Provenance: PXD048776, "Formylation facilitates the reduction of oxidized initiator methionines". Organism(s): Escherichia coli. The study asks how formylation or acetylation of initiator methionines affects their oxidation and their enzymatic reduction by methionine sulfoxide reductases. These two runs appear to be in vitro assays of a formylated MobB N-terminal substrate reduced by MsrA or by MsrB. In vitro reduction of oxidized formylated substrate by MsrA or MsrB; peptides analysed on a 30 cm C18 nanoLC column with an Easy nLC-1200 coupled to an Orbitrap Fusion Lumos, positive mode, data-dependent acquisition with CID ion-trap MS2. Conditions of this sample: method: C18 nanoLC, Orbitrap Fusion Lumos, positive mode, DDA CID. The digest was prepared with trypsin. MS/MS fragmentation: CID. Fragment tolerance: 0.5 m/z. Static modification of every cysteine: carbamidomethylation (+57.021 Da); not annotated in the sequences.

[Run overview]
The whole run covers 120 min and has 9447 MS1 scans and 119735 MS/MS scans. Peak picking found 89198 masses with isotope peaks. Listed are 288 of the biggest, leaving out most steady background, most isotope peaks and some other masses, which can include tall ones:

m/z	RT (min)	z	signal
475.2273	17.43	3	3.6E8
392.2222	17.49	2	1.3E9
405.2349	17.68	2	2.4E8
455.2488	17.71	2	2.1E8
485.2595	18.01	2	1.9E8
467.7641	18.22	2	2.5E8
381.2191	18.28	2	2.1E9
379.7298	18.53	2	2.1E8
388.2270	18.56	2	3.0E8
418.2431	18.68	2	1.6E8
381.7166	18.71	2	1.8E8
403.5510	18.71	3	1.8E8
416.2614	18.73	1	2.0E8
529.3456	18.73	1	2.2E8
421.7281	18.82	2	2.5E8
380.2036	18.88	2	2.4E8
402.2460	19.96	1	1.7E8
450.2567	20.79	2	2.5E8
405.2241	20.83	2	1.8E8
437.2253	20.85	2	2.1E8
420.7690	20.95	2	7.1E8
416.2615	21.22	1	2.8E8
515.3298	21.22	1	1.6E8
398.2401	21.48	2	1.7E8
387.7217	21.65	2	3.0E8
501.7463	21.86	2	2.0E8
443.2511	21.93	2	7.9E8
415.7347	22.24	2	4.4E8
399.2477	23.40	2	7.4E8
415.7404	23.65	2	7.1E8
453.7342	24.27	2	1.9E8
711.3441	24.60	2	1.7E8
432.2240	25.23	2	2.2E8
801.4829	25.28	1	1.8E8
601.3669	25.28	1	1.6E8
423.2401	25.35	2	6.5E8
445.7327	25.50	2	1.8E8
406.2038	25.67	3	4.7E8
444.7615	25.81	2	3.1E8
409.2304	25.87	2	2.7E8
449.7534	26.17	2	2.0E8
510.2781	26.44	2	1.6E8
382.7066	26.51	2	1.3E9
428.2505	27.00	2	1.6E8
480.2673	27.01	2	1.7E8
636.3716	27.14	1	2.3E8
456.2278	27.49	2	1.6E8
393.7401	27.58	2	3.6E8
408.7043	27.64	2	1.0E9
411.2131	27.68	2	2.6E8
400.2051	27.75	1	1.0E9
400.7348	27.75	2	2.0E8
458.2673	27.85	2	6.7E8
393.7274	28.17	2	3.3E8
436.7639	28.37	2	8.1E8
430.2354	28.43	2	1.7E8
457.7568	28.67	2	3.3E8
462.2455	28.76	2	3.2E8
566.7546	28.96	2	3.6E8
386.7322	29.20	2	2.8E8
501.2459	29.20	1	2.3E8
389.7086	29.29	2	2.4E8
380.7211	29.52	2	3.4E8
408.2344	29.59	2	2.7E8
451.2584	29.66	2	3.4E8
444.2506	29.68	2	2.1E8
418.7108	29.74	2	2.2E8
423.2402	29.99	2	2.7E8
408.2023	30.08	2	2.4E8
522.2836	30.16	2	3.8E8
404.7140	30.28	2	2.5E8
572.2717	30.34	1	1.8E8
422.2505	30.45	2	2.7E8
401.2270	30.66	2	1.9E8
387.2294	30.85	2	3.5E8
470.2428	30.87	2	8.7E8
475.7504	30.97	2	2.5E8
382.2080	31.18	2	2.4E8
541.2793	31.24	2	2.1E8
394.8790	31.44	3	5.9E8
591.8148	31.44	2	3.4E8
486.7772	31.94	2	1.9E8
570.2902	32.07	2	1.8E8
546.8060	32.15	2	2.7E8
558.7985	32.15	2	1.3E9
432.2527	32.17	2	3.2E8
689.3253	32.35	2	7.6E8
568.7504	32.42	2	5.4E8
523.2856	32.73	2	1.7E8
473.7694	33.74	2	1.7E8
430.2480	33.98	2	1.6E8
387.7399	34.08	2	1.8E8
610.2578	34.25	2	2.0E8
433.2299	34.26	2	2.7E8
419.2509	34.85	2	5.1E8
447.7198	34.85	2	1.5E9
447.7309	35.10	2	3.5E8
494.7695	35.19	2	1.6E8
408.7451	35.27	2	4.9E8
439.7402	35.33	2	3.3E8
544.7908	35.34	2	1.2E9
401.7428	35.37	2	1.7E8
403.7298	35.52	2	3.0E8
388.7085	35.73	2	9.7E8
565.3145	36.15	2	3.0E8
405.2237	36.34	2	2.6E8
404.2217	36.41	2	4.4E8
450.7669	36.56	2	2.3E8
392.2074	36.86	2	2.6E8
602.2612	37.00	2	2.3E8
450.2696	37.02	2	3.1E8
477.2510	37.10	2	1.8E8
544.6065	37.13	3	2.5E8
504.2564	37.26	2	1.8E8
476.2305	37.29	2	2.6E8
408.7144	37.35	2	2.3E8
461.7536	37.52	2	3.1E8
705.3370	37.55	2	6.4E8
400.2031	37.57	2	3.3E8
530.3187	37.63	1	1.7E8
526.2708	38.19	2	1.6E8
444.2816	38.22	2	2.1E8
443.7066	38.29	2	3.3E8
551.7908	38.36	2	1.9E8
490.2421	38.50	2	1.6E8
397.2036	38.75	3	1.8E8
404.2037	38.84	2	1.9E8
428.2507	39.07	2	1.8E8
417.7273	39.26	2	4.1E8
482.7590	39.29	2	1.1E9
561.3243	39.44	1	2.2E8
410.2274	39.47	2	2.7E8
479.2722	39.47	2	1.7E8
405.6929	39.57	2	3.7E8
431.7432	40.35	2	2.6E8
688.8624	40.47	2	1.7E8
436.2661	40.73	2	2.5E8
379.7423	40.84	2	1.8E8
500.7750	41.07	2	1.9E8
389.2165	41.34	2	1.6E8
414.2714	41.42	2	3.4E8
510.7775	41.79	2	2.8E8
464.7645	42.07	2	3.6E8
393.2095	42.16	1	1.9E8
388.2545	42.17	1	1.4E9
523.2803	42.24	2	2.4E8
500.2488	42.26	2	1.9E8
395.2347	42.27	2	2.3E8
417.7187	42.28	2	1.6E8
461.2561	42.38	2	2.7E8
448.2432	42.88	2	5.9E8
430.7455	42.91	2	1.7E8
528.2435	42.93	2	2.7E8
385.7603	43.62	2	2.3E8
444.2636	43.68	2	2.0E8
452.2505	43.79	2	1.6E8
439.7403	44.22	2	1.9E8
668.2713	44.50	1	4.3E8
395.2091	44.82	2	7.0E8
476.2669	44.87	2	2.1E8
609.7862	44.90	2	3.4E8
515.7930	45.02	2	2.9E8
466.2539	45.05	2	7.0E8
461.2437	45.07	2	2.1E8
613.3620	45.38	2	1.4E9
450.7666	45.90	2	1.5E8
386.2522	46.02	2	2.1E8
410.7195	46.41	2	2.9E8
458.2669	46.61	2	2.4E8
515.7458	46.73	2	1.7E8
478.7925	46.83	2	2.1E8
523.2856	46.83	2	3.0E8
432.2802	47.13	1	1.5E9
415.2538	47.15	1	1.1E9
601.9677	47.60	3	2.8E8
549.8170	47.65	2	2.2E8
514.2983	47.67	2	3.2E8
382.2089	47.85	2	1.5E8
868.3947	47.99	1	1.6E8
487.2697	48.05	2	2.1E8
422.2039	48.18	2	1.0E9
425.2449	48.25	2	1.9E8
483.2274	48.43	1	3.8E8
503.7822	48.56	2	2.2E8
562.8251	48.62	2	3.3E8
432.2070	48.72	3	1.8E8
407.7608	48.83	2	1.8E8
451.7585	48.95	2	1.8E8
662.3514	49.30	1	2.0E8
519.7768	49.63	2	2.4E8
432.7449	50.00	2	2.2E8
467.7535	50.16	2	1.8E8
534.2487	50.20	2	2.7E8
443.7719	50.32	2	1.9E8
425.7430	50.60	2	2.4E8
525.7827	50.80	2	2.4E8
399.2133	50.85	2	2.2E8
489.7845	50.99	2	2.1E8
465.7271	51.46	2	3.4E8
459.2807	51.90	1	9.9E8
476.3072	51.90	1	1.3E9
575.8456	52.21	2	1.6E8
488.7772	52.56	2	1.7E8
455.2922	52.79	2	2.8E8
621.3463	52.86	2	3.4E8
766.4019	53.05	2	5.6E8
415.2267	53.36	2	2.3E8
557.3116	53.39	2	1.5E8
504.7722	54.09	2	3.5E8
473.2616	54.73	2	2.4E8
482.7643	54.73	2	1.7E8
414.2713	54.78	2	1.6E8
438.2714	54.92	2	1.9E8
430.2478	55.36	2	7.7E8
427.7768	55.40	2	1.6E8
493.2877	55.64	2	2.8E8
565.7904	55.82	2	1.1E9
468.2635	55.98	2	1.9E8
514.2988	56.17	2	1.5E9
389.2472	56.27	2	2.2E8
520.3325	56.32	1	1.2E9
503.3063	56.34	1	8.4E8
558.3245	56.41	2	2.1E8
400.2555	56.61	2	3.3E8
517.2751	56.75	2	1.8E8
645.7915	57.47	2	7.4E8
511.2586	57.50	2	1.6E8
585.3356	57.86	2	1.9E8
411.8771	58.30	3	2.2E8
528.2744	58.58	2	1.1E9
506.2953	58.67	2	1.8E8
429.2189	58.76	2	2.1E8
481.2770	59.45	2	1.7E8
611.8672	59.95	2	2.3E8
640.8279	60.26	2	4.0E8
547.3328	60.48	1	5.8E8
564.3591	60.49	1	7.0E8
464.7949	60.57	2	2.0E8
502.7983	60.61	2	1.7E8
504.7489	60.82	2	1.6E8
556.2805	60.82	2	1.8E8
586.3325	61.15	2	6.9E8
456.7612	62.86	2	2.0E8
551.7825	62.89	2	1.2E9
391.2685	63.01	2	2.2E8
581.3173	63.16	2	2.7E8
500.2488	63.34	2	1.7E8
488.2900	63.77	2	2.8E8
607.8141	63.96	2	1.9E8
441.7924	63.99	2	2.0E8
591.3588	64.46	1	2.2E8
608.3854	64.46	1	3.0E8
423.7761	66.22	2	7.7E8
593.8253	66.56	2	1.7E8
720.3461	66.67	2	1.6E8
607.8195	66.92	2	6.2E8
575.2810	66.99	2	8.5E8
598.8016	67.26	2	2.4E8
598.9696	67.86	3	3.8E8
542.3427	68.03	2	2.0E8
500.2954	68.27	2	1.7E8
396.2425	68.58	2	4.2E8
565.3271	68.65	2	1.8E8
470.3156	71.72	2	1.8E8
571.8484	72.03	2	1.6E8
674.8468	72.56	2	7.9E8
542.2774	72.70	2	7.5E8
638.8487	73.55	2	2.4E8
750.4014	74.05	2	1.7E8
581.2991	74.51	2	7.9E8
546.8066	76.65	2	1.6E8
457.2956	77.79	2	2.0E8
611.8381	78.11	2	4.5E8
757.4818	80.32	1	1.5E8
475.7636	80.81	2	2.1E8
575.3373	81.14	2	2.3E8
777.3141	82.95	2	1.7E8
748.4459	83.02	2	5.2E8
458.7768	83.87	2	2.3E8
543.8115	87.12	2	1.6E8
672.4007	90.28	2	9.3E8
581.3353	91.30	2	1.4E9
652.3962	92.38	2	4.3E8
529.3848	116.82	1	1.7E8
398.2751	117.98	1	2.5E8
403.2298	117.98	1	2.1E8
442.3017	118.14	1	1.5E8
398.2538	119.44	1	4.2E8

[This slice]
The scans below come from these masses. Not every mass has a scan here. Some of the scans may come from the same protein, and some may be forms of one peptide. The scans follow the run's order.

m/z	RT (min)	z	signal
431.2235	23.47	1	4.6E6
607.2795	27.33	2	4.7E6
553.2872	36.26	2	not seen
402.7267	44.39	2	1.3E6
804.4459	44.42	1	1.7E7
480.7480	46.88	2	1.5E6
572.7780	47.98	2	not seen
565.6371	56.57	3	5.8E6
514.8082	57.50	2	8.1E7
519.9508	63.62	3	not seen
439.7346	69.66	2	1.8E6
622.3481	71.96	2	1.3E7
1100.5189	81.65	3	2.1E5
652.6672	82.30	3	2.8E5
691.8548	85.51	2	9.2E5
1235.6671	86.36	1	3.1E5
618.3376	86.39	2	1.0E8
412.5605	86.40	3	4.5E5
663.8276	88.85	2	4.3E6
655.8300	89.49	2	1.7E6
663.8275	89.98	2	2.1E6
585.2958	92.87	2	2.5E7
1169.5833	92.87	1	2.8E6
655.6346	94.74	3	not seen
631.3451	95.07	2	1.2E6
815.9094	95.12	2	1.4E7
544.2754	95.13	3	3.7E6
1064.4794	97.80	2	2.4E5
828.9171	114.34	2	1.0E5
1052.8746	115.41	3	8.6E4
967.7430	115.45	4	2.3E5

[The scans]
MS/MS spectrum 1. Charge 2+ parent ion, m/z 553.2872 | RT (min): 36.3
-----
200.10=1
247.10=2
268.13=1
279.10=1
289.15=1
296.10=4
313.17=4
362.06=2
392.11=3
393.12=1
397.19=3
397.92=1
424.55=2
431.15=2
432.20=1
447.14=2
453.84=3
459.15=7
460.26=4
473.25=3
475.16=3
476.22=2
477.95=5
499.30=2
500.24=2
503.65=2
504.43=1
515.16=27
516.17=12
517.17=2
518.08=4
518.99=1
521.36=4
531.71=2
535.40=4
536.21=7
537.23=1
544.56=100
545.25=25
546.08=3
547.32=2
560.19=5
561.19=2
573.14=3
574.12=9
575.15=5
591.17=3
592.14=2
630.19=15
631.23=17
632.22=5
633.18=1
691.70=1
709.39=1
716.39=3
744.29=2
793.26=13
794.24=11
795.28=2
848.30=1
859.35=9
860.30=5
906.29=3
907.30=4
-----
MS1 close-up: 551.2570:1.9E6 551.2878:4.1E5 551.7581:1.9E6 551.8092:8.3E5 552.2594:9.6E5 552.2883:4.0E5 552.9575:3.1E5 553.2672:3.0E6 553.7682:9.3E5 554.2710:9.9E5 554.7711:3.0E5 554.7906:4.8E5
Top hit: VM(+15.99)DLASGQIR
Est. probability: 99%
Not ruled out: n/a
Peak assignments:
y(4): 473.25
y(5): 560.19
y(6): 631.23
y(7): 744.29
y(8): 859.35
b(2): 247.10
b(4): 475.16
parent-H2O²⁺: 544.56
parent-NH3²⁺: 545.25
y(5) iso1: 561.19
y(6) iso1: 632.22
y(8) iso1: 860.30

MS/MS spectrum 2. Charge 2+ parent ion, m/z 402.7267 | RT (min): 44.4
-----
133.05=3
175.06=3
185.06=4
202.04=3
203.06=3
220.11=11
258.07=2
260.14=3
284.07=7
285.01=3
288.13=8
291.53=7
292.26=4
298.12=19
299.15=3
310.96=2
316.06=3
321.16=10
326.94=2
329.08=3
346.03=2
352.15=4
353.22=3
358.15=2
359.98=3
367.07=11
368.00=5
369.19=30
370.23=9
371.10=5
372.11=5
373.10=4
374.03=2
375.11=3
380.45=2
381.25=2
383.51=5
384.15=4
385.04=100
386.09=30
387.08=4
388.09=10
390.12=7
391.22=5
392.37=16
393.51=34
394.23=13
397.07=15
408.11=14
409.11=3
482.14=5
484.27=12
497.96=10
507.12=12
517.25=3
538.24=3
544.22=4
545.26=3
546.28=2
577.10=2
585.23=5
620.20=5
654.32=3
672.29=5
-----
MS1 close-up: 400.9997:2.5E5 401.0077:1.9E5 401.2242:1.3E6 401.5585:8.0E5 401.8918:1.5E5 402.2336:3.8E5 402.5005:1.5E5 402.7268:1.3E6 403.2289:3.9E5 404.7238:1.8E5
Top hit: LAIVSTSN
Est. probability: 99%
Not ruled out: n/a
Peak assignments:
y(1): 133.05
y(2): 220.11
y(3): 321.16
y(4): 408.11
y(5): 507.12
y(6): 620.20
b(2): 185.06
b(3): 298.12
b(4): 397.07
b(5): 484.27
b(6): 585.23
b(7): 672.29
y(2)-H2O: 202.04
y(4)-H2O: 390.12
b(7)-H2O: 654.32
a(4): 369.19
parent-H2O²⁺: 393.51
y(4) iso1: 409.11

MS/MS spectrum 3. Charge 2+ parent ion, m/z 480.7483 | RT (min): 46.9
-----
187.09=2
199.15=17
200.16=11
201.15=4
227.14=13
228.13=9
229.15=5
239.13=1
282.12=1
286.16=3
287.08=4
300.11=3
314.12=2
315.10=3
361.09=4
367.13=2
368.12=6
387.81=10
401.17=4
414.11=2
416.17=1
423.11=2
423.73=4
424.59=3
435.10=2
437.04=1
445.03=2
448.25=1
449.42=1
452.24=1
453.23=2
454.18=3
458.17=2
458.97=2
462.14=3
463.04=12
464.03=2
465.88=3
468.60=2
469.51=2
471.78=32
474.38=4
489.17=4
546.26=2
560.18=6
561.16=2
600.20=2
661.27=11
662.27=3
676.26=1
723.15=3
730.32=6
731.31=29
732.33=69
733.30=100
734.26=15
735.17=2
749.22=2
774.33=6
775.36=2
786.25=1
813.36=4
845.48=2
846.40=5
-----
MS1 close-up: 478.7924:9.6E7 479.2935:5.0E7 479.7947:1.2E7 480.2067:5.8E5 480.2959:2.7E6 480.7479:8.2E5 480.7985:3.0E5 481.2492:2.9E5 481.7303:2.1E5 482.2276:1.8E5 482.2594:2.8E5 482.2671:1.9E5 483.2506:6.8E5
Top hit: GELTAQWR
Est. probability: 90%
Not ruled out: n/a
Peak assignments:
y(2): 361.09
y(3): 489.17
y(4): 560.18
y(5): 661.27
y(6): 774.33
y(6)²⁺: 387.81
b(2): 187.09
b(3): 300.11
b(4): 401.17
b(6): 600.20
b(7): 786.25
b(5)-H2O: 454.18
parent-H2O²⁺: 471.78
y(4) iso1: 561.16
y(5) iso1: 662.27
y(6) iso1: 775.36

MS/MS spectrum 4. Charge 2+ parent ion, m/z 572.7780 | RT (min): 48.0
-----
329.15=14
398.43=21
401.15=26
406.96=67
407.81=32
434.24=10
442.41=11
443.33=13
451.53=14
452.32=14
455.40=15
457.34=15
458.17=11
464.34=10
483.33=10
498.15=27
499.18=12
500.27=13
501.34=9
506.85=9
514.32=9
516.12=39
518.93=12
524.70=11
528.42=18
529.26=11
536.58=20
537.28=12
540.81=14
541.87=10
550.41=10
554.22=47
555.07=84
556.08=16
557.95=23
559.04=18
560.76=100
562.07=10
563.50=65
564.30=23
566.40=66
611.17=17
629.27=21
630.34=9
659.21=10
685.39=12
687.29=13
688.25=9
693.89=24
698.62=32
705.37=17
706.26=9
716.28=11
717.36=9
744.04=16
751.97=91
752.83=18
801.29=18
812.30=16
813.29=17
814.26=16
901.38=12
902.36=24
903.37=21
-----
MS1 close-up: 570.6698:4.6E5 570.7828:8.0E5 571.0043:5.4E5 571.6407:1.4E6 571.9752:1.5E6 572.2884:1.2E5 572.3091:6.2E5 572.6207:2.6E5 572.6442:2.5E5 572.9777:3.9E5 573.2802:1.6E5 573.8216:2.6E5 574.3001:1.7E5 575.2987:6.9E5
Top hit: ETLGDIDPER
Est. probability: 90%
Not ruled out: n/a
Peak assignments:
y(7): 801.29
b(4) or y(3): 401.15
b(5)-H2O or y(4)-H2O: 498.15
y(4) or b(5): 516.12
y(5) or b(6): 629.27
parent-H2O²⁺: 563.50

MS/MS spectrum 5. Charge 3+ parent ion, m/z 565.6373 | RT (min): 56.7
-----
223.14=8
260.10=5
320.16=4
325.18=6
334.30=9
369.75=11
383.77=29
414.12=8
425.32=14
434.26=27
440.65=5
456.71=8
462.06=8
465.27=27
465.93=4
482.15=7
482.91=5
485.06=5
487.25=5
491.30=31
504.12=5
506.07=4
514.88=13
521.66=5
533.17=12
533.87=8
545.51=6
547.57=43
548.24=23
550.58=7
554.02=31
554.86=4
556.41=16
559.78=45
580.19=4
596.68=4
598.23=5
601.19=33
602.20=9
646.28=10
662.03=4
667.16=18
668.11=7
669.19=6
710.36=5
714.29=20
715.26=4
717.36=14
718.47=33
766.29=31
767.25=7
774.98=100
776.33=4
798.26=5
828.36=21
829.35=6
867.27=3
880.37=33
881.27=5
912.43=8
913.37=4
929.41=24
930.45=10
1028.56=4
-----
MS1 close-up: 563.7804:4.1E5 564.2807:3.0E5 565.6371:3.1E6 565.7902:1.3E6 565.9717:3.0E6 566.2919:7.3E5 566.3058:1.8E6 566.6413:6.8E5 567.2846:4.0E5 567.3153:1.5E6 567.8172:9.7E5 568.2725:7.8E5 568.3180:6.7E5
Top hit: HHQTYVTNLNNLIK
Est. probability: 99%
Not ruled out: n/a
Peak assignments:
y(2): 260.10
y(4): 487.25
y(5): 601.19
y(6): 714.29
y(7): 828.36
y(8): 929.41
y(8)²⁺: 465.27
y(9): 1028.56
y(9)²⁺: 514.88
b(4): 504.12
b(5): 667.16
b(5)²⁺: 334.30
b(6): 766.29
b(6)²⁺: 383.77
b(7): 867.27
b(7)²⁺: 434.26
b(8)²⁺: 491.30
b(9)²⁺: 547.57
b(12)²⁺: 718.47
b(13)²⁺: 774.98
y(8)-NH3: 912.43
b(7)-H2O²⁺: 425.32
parent-H2O³⁺: 559.78
y(5) iso1: 602.20
b(5) iso1: 668.11
y(6) iso1: 715.26
b(6) iso1: 767.25
y(7) iso1: 829.35
y(8)-NH3 iso1: 913.37
y(8) iso1: 930.45

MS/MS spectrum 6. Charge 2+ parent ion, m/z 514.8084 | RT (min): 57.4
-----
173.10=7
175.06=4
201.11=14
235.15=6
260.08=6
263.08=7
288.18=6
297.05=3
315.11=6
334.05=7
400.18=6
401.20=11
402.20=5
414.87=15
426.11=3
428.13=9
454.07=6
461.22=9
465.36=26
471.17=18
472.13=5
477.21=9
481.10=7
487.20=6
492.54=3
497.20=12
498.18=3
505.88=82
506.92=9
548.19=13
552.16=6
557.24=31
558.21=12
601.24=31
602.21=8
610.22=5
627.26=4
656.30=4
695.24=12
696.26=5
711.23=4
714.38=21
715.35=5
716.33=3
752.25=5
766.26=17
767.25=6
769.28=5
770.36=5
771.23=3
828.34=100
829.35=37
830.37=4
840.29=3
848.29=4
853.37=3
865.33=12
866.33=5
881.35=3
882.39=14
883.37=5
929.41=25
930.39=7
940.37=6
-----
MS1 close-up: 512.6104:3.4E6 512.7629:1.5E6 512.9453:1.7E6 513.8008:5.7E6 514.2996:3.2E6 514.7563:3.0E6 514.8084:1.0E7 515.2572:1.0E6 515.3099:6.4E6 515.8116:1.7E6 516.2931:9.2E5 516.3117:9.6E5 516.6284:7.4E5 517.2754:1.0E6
Against scan 5, this peptide measures about 666.29 Da lighter. Shared peaks include scan 5's y(2), y(4), y(5), y(6), y(7), y(8) and y(8)²⁺. Moved by the same mass: scan 5's b(7) to 201.11 (b(2) here).
Top hit: VTNLNNLIK
Est. probability: 99%
Not ruled out: n/a
Peak assignments:
y(2): 260.08
y(4): 487.20
y(5): 601.24
y(6): 714.38
y(7): 828.34
y(7)²⁺: 414.87
y(8): 929.41
y(8)²⁺: 465.36
b(2): 201.11
b(3): 315.11
b(4): 428.13
b(6): 656.30
b(7): 769.28
b(8): 882.39
b(3)-H2O: 297.05
b(7)-NH3: 752.25
b(8)-NH3: 865.33
a(2): 173.10
a(4): 400.18
parent-H2O²⁺: 505.88
y(5) iso1: 602.21
y(6) iso1: 715.35
y(7) iso1: 829.35
b(8)-NH3 iso1: 866.33
b(8) iso1: 883.37
y(8) iso1: 930.39

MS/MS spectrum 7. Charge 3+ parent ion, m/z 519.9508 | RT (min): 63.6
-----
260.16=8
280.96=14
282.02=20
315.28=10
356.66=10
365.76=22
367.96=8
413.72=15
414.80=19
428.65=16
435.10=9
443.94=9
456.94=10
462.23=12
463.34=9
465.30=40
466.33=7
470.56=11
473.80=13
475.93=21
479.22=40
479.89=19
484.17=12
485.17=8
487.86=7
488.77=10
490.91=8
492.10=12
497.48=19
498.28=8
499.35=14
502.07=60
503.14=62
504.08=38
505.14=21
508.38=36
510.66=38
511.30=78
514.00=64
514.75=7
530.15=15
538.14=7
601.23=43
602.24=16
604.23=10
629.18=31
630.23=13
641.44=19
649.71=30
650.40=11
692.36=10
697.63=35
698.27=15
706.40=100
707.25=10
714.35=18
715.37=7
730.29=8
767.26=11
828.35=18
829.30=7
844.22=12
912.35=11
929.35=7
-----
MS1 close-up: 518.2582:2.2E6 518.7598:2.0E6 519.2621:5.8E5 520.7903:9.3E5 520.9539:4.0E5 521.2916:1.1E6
Relative to scan 5, this peptide measures about 137.06 Da lighter. Recurring here: scan 5's y(2), y(5), y(6), y(7), y(8), y(8)²⁺ and y(9)²⁺. Moved by the same mass, divided by the ion's charge: that scan's b(5) to 530.15 (b(4) here), b(6) to 629.18 (b(5) here), b(6)²⁺ to 315.28 (b(5)²⁺ here), b(7) to 730.29 (b(6) here), b(7)²⁺ to 365.76 (b(6)²⁺ here).
Top hit: HQTYVTNLNNLIK
Est. probability: 99%
Not ruled out: n/a
Peak assignments:
y(2): 260.16
y(5): 601.23
y(6): 714.35
y(7): 828.35
y(7)²⁺: 414.80
y(8): 929.35
y(8)²⁺: 465.30
y(9)²⁺: 514.75
b(4): 530.15
b(5): 629.18
b(5)²⁺: 315.28
b(6): 730.29
b(6)²⁺: 365.76
b(7): 844.22
b(8)²⁺: 479.22
b(11)²⁺: 649.71
b(12)²⁺: 706.40
parent-H2O³⁺: 514.00
y(5) iso1: 602.24
b(5) iso1: 630.23
y(6) iso1: 715.37
y(7) iso1: 829.30

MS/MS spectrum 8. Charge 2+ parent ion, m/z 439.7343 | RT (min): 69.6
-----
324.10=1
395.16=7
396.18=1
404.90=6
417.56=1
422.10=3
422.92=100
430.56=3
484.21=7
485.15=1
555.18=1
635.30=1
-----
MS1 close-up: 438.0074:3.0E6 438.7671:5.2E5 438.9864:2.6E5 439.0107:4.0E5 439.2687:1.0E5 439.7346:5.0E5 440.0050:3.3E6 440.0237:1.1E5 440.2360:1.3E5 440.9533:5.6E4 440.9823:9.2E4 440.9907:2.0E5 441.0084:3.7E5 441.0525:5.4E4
Top hit: VAEAIAASF
Est. probability: 70%
Not ruled out: n/a
Peak assignments:
y(3): 324.10
y(4): 395.16
b(5): 484.21
parent-H2O²⁺: 430.56
y(4) iso1: 396.18
b(5) iso1: 485.15

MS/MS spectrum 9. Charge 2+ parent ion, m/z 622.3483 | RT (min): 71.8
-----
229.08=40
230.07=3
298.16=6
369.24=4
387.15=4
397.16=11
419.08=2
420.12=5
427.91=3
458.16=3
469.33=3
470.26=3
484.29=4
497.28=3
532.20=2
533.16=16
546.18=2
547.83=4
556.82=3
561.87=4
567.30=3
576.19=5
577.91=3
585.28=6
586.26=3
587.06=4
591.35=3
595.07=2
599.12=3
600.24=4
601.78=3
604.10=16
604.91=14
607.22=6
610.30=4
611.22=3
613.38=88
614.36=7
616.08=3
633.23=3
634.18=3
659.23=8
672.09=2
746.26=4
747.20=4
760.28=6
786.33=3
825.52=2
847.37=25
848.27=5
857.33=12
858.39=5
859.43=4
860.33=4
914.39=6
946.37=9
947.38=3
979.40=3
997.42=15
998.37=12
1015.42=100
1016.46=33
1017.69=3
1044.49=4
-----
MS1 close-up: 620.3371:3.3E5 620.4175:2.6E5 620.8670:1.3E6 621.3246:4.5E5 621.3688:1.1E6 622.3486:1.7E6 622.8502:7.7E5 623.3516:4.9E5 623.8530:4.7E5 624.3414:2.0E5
Against scan 2, this peptide measures about 439.24 Da heavier. Shared peaks include scan 2's b(3), b(4), b(5) and b(6). Shifted by that mass: that scan's y(2) to 659.23 (y(7) here), y(3) to 760.28 (y(8) here), y(4) to 847.37 (y(9) here), y(5) to 946.37 (y(10) here).
Top hit: LAIVSTSNAGTPL
Est. probability: 99%
Not ruled out: n/a
Peak assignments:
y(2): 229.08
y(4): 387.15
y(5): 458.16
y(7): 659.23
y(8): 760.28
y(9): 847.37
y(10): 946.37
b(3): 298.16
b(4): 397.16
b(5): 484.29
b(6): 585.28
b(8): 786.33
b(9): 857.33
b(10): 914.39
b(11): 1015.42
b(6)-H2O: 567.30
b(11)-H2O: 997.42
a(4): 369.24
parent-H2O²⁺: 613.38
b(6) iso1: 586.26
y(9) iso1: 848.27
b(9) iso1: 858.39
y(10) iso1: 947.38
b(11)-H2O iso1: 998.37
b(11) iso1: 1016.46

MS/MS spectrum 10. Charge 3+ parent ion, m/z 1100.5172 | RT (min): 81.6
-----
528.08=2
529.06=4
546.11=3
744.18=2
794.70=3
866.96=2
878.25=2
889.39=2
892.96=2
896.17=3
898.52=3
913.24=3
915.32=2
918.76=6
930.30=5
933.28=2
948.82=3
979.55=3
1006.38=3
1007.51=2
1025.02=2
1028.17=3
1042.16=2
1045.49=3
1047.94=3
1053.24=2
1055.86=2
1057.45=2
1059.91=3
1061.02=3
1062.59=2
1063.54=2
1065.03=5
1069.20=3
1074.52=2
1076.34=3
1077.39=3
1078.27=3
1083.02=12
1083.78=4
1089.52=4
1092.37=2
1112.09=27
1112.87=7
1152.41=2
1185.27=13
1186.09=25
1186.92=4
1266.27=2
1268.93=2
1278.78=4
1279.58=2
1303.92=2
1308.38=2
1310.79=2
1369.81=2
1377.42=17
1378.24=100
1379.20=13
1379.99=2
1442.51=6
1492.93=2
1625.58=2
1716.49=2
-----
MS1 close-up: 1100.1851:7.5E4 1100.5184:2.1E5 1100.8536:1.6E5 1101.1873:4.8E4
Top hit: SNNTEPTWFPDSQN(+0.98)LAFTSDQAGRPQVYK
Est. probability: 55%
Not ruled out: SNNTEPTWFPDSQNLAFTSDQ(+0.98)AGRPQVYK 20%; SNNTEPTWFPDSQNLAFTSDQAGRPQ(+0.98)VYK 5%; SNNTEPTWFPDSQ(+0.98)NLAFTSDQAGRPQVYK 5%
The site of the modification is ambiguous.
Peak assignments (first sequence):
y(16)²⁺: 898.52
y(20)²⁺: 1112.09
y(21)²⁺: 1185.27
y(22)²⁺: 1278.78
y(24)²⁺: 1377.42
y(26)²⁺: 1492.93
b(5): 546.11
b(8): 930.30
b(9): 1077.39
b(15)²⁺: 866.96
b(5)-H2O: 528.08
b(5)-NH3: 529.06

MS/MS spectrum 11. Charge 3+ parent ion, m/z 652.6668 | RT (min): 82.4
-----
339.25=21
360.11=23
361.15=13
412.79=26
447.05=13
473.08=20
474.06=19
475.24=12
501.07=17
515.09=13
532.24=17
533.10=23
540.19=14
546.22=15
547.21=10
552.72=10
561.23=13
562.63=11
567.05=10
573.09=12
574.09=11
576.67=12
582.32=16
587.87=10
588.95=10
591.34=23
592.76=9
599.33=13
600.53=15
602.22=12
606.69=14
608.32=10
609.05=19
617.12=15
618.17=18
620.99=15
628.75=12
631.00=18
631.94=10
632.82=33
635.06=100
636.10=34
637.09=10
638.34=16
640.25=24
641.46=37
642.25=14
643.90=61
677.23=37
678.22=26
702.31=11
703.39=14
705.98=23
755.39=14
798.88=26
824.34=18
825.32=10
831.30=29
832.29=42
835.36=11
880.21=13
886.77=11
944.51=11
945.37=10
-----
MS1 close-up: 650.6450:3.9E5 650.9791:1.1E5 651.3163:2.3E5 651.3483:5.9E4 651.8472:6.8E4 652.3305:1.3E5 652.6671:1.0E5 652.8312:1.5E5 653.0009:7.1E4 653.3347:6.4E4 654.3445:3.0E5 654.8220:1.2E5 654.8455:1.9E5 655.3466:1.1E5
Top hit: IAYVVQTN(+0.98)GGQFPYELR
Est. probability: 75%
Not ruled out: n/a
Peak assignments:
y(5): 677.23
y(6): 824.34
y(10)²⁺: 591.34
y(12)²⁺: 705.98
y(13)²⁺: 755.39
y(15)²⁺: 886.77
b(5): 546.22
b(11)²⁺: 567.05
y(6) iso1: 825.32

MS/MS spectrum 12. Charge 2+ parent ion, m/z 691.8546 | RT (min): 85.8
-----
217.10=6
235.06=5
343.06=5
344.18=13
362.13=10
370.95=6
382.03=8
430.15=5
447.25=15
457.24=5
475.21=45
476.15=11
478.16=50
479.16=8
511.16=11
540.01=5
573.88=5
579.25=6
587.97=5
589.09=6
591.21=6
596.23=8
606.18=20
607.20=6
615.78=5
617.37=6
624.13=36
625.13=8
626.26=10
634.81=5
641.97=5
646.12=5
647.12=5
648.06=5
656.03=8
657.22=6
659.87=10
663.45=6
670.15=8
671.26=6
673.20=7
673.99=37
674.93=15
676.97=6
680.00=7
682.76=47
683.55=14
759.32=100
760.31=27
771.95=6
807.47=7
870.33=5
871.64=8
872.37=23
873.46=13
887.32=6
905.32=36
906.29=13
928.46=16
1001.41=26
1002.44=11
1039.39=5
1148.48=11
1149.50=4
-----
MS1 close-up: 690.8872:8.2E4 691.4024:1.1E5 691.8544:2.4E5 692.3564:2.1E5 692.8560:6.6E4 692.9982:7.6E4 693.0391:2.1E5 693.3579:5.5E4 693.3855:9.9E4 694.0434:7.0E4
Top hit: M(+15.99)SFELPALPYAK
Est. probability: 99%
Not ruled out: n/a
Peak assignments:
y(4): 478.16
y(5): 591.21
y(7): 759.32
y(8): 872.37
y(9): 1001.41
y(10): 1148.48
b(2): 235.06
b(3): 382.03
b(4): 511.16
b(5): 624.13
b(8): 905.32
b(2)-H2O: 217.10
b(5)-H2O: 606.18
b(8)-H2O: 887.32
a(5): 596.23
parent-H2O²⁺: 682.76
y(4) iso1: 479.16
b(5)-H2O iso1: 607.20
b(5) iso1: 625.13
y(7) iso1: 760.31
y(8) iso1: 873.46
b(8) iso1: 906.29
y(10) iso1: 1149.50

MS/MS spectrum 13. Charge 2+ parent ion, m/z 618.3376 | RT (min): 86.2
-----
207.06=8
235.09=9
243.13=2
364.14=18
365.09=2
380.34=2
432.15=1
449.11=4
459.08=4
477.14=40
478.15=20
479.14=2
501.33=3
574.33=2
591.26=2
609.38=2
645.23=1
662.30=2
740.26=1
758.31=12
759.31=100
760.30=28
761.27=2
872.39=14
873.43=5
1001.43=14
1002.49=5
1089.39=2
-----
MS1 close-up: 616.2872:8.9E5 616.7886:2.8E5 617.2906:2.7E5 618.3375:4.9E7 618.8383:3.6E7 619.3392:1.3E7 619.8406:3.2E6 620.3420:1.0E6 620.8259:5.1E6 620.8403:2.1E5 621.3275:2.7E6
Compared with scan 12, this peptide measures about 147.03 Da lighter. Shared peaks include that scan's y(4), y(5), y(7), y(8) and y(9). Shifted by that mass: scan 12's b(3) to 235.09 (b(2) here), b(5) to 477.14 (b(4) here), b(8) to 758.31 (b(7) here).
Top hit: SFELPALPYAK
Est. probability: 99%
Not ruled out: n/a
Peak assignments:
y(4): 478.15
y(5): 591.26
y(6): 662.30
y(7): 759.31
y(7)²⁺: 380.34
y(8): 872.39
y(9): 1001.43
y(9)²⁺: 501.33
b(2): 235.09
b(4): 477.14
b(7): 758.31
b(10): 1089.39
b(4)-H2O: 459.08
b(7)-H2O: 740.26
a(2): 207.06
a(4): 449.11
b(3) or y(3)-NH3: 364.14
parent-H2O²⁺: 609.38
y(4) iso1: 479.14
y(7) iso1: 760.30
y(8) iso1: 873.43
y(9) iso1: 1002.49

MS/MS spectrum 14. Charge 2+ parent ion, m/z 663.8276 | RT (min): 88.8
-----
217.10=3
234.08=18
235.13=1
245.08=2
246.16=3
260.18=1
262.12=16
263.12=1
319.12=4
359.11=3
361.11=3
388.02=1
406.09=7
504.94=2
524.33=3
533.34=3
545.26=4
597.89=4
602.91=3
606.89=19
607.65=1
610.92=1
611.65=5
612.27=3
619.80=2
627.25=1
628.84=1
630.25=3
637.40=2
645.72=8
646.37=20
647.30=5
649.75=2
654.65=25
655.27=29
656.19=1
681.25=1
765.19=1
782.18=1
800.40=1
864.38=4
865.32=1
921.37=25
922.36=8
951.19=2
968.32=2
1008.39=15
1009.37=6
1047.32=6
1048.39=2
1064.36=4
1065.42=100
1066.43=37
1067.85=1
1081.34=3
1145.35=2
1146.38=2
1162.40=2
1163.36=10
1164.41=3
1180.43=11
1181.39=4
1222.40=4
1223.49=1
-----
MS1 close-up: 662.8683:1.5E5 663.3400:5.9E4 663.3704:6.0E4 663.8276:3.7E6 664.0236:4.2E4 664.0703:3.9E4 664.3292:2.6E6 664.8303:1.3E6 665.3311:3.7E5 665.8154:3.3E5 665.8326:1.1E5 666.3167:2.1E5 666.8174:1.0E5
Top hit: NFGSGW(+31.99)TWLVK
Est. probability: 90%
Not ruled out: n/a
Peak assignments:
y(2): 246.16
y(3): 359.11
y(4): 545.26
y(5): 646.37
y(6): 864.38
y(7): 921.37
y(8): 1008.39
y(9): 1065.42
y(9)²⁺: 533.34
y(10)²⁺: 606.89
b(2): 262.12
b(3): 319.12
b(4): 406.09
b(8): 968.32
b(9): 1081.34
b(10): 1180.43
b(9)-NH3: 1064.36
b(10)-NH3: 1163.36
a(2): 234.08
parent-H2O²⁺: 654.65
y(5) iso1: 647.30
y(6) iso1: 865.32
y(7) iso1: 922.36
y(8) iso1: 1009.37
y(9) iso1: 1066.43
b(10)-NH3 iso1: 1164.41
b(10) iso1: 1181.39

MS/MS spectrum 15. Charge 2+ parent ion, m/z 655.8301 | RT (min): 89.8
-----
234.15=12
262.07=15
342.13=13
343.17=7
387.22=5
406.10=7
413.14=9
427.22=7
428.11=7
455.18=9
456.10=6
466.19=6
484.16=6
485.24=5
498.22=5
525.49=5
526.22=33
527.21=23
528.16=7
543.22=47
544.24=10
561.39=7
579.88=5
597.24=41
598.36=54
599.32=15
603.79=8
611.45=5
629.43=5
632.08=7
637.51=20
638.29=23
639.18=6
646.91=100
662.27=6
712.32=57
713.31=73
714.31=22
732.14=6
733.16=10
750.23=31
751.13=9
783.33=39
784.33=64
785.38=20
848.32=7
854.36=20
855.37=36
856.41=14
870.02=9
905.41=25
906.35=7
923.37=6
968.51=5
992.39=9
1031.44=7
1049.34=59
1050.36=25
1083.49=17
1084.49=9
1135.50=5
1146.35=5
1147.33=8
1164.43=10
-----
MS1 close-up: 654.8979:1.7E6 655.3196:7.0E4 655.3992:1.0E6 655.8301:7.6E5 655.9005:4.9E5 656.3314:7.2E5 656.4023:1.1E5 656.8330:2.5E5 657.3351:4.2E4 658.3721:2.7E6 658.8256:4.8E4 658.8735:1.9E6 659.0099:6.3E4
Against scan 14, this peptide measures about 15.99 Da lighter. Shared peaks include that scan's b(2) and b(4). Moved by the same mass: that scan's b(10) to 1164.43, y(6) to 848.32, y(7) to 905.41, y(8) to 992.39, y(9) to 1049.34.
Top hit: NFGSGWTW(+15.99)LVK
Est. probability: 75%
Not ruled out: n/a
Peak assignments:
y(4): 561.39
y(5): 662.27
y(6): 848.32
y(7): 905.41
y(8): 992.39
y(9): 1049.34
y(9)²⁺: 525.49
b(2): 262.07
b(4): 406.10
b(7): 750.23
b(10): 1164.43
y(3)-NH3: 342.13
y(4)-H2O: 543.22
y(9)-H2O: 1031.44
b(6)-NH3: 632.08
b(7)-H2O: 732.14
b(7)-NH3: 733.16
b(10)-H2O: 1146.35
b(10)-NH3: 1147.33
a(2): 234.15
parent-H2O²⁺: 646.91
b(7) iso1: 751.13
y(7) iso1: 906.35
y(9) iso1: 1050.36

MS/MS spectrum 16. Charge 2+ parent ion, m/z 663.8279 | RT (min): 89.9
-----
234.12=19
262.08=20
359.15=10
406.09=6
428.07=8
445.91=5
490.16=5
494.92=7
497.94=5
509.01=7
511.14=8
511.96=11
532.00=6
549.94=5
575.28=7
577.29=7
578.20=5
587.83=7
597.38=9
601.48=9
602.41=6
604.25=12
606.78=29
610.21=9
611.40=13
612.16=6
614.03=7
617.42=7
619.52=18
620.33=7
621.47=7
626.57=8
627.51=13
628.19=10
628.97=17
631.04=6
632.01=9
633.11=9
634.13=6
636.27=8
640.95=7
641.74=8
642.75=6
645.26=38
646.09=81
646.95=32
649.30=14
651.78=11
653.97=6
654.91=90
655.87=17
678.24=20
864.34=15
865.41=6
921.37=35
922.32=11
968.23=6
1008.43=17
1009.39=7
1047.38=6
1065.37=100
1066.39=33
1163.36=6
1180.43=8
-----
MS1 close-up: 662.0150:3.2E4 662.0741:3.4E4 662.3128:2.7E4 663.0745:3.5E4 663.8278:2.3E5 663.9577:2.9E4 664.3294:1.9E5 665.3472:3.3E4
The same precursor as scan 14. A modification may sit on another residue here, which would move the fragments between the two sites. The peaks in common include that scan's b(8), b(10), y(3), y(6), y(7), y(8), y(9) and y(10)²⁺.
Top hit: NFGSGWTW(+31.99)LVK
Est. probability: 90%
Not ruled out: n/a
Peak assignments:
y(3): 359.15
y(4): 577.29
y(5): 678.24
y(6): 864.34
y(7): 921.37
y(8): 1008.43
y(9): 1065.37
y(10)²⁺: 606.78
b(2): 262.08
b(4): 406.09
b(6): 649.30
b(8): 968.23
b(10): 1180.43
y(9)-H2O: 1047.38
b(10)-NH3: 1163.36
a(2): 234.12
parent-H2O²⁺: 654.91
y(6) iso1: 865.41
y(7) iso1: 922.32
y(8) iso1: 1009.39
y(9) iso1: 1066.39

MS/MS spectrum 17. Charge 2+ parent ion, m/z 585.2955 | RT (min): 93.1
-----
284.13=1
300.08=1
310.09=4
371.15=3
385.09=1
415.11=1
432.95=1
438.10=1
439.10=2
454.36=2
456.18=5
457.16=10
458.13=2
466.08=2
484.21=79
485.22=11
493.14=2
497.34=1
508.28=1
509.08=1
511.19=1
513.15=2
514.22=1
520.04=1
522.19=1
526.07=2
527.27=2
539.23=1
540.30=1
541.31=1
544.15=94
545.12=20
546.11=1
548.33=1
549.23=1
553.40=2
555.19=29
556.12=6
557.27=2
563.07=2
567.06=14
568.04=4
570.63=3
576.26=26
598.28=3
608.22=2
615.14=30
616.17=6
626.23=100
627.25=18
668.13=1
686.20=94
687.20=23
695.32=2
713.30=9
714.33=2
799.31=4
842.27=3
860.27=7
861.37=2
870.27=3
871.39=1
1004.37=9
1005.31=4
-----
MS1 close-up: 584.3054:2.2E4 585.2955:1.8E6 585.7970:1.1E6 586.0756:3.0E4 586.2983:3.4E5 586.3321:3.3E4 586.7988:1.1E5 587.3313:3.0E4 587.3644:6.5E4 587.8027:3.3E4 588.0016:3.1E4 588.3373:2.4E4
Top hit: VAEAIAASFGSF
Est. probability: 99%
Not ruled out: n/a
Peak assignments:
y(3): 310.09
y(4): 457.16
y(5): 544.15
y(6): 615.14
y(7): 686.20
y(8): 799.31
y(9): 870.27
b(4): 371.15
b(5): 484.21
b(6): 555.19
b(7): 626.23
b(8): 713.30
b(9): 860.27
b(11): 1004.37
b(9)-H2O: 842.27
a(5): 456.18
a(6): 527.27
a(7): 598.28
parent-H2O²⁺: 576.26
y(4) iso1: 458.13
b(5) iso1: 485.22
y(5) iso1: 545.12
b(6) iso1: 556.12
y(6) iso1: 616.17
b(7) iso1: 627.25
y(7) iso1: 687.20
b(8) iso1: 714.33
b(9) iso1: 861.37
y(9) iso1: 871.39
b(11) iso1: 1005.31

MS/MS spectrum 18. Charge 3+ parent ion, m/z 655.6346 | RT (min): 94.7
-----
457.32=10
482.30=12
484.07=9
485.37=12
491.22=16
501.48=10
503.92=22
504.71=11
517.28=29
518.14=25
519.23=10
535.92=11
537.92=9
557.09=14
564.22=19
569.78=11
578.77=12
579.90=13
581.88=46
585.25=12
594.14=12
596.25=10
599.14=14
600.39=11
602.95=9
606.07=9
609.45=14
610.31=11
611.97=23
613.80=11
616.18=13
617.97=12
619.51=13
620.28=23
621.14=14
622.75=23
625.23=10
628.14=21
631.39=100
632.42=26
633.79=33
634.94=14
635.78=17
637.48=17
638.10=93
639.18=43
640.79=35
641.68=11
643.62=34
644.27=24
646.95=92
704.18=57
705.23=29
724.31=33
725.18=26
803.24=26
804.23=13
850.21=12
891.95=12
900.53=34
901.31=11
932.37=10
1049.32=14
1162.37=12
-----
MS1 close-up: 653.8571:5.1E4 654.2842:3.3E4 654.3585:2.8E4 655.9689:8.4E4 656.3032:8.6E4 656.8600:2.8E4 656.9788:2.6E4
Top hit: SSEGGVFNNAAQVWNHTF
Est. probability: 90%
Not ruled out: n/a
Peak assignments:
y(5): 704.18
y(6): 803.24
y(10)²⁺: 594.14
b(6): 517.28
b(10)²⁺: 482.30
b(12): 1162.37
b(12)²⁺: 581.88
b(13)²⁺: 631.39
b(14)²⁺: 724.31
b(17)²⁺: 900.53
y(5) iso1: 705.23
y(6) iso1: 804.23

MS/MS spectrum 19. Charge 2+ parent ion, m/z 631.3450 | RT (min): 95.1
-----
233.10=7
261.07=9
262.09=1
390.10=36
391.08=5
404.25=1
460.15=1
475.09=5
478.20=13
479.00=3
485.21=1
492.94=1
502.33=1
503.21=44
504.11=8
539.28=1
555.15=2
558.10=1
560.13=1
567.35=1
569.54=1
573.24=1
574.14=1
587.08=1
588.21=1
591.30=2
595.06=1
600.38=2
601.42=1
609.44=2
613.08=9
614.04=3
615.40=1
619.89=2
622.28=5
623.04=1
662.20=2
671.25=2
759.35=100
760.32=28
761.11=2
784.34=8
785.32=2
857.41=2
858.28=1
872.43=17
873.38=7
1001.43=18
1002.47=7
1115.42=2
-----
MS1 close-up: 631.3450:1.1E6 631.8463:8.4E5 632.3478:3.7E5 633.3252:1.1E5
Relative to scan 13, this peptide measures about 26.01 Da heavier. Recurring here: that scan's y(4), y(7), y(8) and y(9). Moved by the same mass: that scan's b(2) to 261.07, b(4) to 503.21, b(7) to 784.34.
Top hit: (+26.02)-SFELPALPYAK
Est. probability: 85%
Not ruled out: n/a
Peak assignments:
y(4): 478.20
y(7): 759.35
y(8): 872.43
y(9): 1001.43
b(2): 261.07
b(3): 390.10
b(4): 503.21
b(6): 671.25
b(7): 784.34
a(2): 233.10
a(4): 475.09
parent-H2O²⁺: 622.28
b(3) iso1: 391.08
b(4) iso1: 504.11
y(7) iso1: 760.32
b(7) iso1: 785.32
y(8) iso1: 873.38
y(9) iso1: 1002.47

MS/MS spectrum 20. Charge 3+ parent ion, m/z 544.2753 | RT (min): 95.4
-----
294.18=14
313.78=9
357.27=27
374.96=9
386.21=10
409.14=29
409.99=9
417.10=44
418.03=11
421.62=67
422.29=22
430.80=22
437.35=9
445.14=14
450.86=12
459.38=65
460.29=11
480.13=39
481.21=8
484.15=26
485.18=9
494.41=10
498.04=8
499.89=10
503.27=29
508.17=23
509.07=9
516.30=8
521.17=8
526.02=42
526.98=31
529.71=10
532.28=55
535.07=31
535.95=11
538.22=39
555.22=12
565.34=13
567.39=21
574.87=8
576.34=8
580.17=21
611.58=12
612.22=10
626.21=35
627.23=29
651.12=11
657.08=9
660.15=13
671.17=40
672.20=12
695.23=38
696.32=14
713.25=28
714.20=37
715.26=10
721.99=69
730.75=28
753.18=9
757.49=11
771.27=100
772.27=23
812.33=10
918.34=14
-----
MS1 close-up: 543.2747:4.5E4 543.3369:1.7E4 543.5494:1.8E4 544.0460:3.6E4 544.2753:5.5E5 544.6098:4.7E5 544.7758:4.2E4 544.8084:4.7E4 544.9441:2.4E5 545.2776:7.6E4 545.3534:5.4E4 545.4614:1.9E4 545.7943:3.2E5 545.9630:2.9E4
Relative to scan 17, this peptide measures about 461.23 Da heavier. The peaks in common include that scan's b(5), b(6), b(7) and b(8). Moved by the same mass: scan 17's y(3) to 771.27 (y(7) here), y(4) to 918.34 (y(8) here).
Top hit: VAEAIAASFGSFADFK
Est. probability: 99%
Not ruled out: n/a
Peak assignments:
y(2): 294.18
y(3): 409.14
y(4): 480.13
y(5): 627.23
y(6): 714.20
y(7): 771.27
y(7)²⁺: 386.21
y(8): 918.34
y(9)²⁺: 503.27
y(14)²⁺: 730.75
b(5): 484.15
b(6): 555.22
b(7): 626.21
b(8): 713.25
b(8)²⁺: 357.27
b(9)²⁺: 430.80
b(10)²⁺: 459.38
b(12)²⁺: 576.34
b(9)-H2O²⁺: 421.62
parent-H2O³⁺: 538.22
y(3) iso1: 409.99
y(4) iso1: 481.21
b(5) iso1: 485.18
y(6) iso1: 715.26
y(7) iso1: 772.27

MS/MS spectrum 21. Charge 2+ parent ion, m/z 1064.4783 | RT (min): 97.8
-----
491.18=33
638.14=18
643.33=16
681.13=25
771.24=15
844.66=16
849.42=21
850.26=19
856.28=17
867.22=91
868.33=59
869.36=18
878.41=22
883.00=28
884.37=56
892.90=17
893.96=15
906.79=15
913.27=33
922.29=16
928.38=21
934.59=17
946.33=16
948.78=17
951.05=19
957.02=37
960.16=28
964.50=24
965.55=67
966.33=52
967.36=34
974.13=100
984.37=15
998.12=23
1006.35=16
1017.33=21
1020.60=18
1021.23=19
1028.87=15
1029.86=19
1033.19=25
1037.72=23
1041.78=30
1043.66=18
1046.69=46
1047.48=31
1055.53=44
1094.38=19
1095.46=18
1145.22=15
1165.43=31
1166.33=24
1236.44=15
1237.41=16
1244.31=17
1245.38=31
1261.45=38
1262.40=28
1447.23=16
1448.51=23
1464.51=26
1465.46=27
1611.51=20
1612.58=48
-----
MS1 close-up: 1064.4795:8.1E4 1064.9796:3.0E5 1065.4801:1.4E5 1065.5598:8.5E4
Top hit: SSEGGVFNNAAQVWNHTFY
Est. probability: 99%
Not ruled out: n/a
Peak assignments:
y(5): 681.13
y(6): 867.22
y(7): 966.33
y(8): 1094.38
y(9): 1165.43
y(10): 1236.44
y(12): 1464.51
y(13): 1611.51
y(15)²⁺: 884.37
y(16)²⁺: 913.27
b(13): 1261.45
b(10)-NH3: 946.33
b(11)-NH3: 1017.33
a(11): 1006.35
parent-H2O²⁺: 1055.53
y(6) iso1: 868.33
y(7) iso1: 967.36
y(9) iso1: 1166.33
b(13) iso1: 1262.40
y(12) iso1: 1465.46

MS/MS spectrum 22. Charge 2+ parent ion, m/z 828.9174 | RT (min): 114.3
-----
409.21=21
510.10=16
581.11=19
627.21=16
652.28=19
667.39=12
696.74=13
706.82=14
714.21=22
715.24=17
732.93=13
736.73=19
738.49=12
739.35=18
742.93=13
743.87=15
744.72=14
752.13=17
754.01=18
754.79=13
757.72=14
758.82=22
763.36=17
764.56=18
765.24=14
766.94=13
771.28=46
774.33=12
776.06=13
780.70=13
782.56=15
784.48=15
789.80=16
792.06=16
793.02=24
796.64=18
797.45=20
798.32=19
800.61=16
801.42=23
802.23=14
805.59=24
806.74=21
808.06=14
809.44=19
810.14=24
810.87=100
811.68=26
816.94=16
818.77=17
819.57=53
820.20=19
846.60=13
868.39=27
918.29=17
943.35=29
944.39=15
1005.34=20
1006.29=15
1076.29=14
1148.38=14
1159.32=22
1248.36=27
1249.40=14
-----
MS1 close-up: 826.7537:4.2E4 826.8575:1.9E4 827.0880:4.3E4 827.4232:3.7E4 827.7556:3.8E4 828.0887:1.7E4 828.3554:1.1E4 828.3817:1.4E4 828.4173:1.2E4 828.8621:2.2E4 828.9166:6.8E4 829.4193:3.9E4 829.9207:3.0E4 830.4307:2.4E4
Against scan 20, this peptide measures about 26.02 Da heavier. The peaks in common include scan 20's y(3), y(5), y(6), y(7) and y(8). Shifted by that mass: that scan's b(5) to 510.10, b(6) to 581.11, b(7) to 652.28, b(8) to 739.35.
Top hit: (+26.02)-VAEAIAASFGSFADFK
Est. probability: 85%
Not ruled out: n/a
Peak assignments:
y(3): 409.21
y(5): 627.21
y(6): 714.21
y(7): 771.28
y(8): 918.29
y(9): 1005.34
y(10): 1076.29
b(5): 510.10
b(6): 581.11
b(7): 652.28
b(8): 739.35
b(10): 943.35
b(9)-H2O: 868.39
parent-H2O²⁺: 819.57
b(10) iso1: 944.39
y(9) iso1: 1006.29

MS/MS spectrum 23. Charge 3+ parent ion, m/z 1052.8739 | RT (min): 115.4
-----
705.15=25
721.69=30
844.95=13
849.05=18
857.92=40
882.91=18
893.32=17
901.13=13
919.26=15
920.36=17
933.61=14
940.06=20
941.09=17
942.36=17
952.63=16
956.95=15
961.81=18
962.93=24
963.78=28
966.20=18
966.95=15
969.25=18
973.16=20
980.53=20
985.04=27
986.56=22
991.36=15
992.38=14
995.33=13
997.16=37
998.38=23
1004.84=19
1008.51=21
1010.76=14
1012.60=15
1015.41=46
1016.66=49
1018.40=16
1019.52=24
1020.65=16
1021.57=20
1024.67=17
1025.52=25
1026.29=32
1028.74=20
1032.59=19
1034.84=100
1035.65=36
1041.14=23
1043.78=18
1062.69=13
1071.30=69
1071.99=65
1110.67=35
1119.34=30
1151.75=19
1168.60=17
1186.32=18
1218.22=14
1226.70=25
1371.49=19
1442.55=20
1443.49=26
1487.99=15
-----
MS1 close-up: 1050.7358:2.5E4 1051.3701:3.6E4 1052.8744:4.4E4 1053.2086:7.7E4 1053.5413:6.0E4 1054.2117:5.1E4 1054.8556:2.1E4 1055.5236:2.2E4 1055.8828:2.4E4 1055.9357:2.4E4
Top hit: LAIVSTSNAGTPLTTDATPLLTVDVWEHAY
Est. probability: 90%
Not ruled out: n/a
Peak assignments:
y(5): 705.15
y(7): 919.26
y(8): 1018.40
y(9): 1119.34
y(12): 1442.55
y(19)²⁺: 1071.30
y(22)²⁺: 1186.32
b(11): 1015.41
b(18)²⁺: 857.92
b(20)²⁺: 962.93
b(21)²⁺: 1019.52
b(25)²⁺: 1226.70
b(23)-H2O²⁺: 1110.67

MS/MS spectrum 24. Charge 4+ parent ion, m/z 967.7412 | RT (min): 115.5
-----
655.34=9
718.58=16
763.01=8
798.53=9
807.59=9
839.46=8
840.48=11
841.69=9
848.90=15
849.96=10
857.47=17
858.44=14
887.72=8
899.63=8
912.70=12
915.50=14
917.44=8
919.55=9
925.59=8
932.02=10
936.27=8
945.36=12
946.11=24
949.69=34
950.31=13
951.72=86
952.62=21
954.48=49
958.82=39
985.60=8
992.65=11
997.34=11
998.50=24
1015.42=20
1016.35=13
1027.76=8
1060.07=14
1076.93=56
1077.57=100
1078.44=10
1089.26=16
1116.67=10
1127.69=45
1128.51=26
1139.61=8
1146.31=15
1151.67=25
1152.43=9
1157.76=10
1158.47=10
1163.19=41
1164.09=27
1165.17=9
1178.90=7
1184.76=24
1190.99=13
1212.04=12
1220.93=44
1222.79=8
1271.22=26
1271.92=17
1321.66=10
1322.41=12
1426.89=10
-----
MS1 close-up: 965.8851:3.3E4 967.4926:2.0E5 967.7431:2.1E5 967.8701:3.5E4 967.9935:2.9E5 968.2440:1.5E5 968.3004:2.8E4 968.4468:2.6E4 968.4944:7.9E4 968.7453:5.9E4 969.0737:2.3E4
Top hit: LAIVSTSN(+0.98)AGTPLTTDATPLLTVDVWEHAYYIDYR
Est. probability: 20%
Not ruled out: LAIVSTSNAGTPLTTDATPLLTVDVWEHAYYIDYR picked at isotope +1 20%
Peak assignments (first sequence):
y(17)²⁺: 1076.93
y(18)²⁺: 1127.69
y(19)²⁺: 1163.19
y(20)²⁺: 1220.93
y(21)²⁺: 1271.22
y(22)²⁺: 1321.66
y(24)²⁺: 1426.89
y(24)³⁺: 951.72
y(25)³⁺: 985.60
b(10): 915.50
b(9)-H2O: 840.48
b(20)-H2O²⁺: 954.48

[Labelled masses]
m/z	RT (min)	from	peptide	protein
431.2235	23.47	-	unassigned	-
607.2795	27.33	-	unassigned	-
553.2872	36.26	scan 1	VM(+15.99)DLASGQIR	tolB
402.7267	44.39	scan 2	LAIVSTSN	sodB
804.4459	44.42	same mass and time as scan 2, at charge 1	LAIVSTSN	sodB
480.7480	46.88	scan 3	GELTAQWR	hsdS
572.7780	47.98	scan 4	ETLGDIDPER	uxaA
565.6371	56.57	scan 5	HHQTYVTNLNNLIK	sodB
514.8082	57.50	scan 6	VTNLNNLIK	sodB
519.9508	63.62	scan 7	HQTYVTNLNNLIK	sodB
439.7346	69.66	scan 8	VAEAIAASF (uncertain)	sodB, if the peptide is right
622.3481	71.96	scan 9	LAIVSTSNAGTPL	sodB
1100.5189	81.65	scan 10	SNNTEPTWFPDSQN(+0.98)LAFTSDQAGRPQVYK (site uncertain)	tolB
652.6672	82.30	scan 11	IAYVVQTN(+0.98)GGQFPYELR (uncertain)	tolB, if the peptide is right
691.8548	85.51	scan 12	M(+15.99)SFELPALPYAK	sodB
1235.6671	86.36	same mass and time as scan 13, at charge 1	SFELPALPYAK	sodB
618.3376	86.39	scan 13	SFELPALPYAK	sodB
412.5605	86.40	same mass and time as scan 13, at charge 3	SFELPALPYAK	sodB
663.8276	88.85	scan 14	NFGSGW(+31.99)TWLVK	sodB
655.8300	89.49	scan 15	NFGSGWTW(+15.99)LVK (uncertain)	sodB, if the peptide is right
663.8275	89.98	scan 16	NFGSGWTW(+31.99)LVK	sodB
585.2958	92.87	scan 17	VAEAIAASFGSF	sodB
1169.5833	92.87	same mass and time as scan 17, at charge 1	VAEAIAASFGSF	sodB
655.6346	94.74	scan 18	SSEGGVFNNAAQVWNHTF	sodB
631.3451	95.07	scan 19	(+26.02)-SFELPALPYAK	sodB
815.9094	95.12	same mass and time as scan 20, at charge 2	VAEAIAASFGSFADFK	sodB
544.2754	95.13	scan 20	VAEAIAASFGSFADFK	sodB
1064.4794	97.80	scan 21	SSEGGVFNNAAQVWNHTFY	sodB
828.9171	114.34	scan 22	(+26.02)-VAEAIAASFGSFADFK	sodB
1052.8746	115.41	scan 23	LAIVSTSNAGTPLTTDATPLLTVDVWEHAY	sodB
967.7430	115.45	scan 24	LAIVSTSN(+0.98)AGTPLTTDATPLLTVDVWEHAYYIDYR (only a guess)	sodB, if the peptide is right

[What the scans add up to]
- Scans 1 and 10: 2 peptides of Tol-Pal system protein TolB (tolB, P0A857). These scans cover residues 272-281 and 288-316 of its 430 residues. Scan 11 may belong here too.
- Scans 2, 5, 6, 7, 9, 12, 13, 14, 16, 17, 18, 19, 20, 21, 22 and 23: 13 peptides of Superoxide dismutase [Fe] (sodB, P0AGD5). These scans cover residues 1-12, 31-44, 59-77, 93-108, 118-128 and 134-163 of its 193 residues. Scans 8, 15 and 24 may belong here too.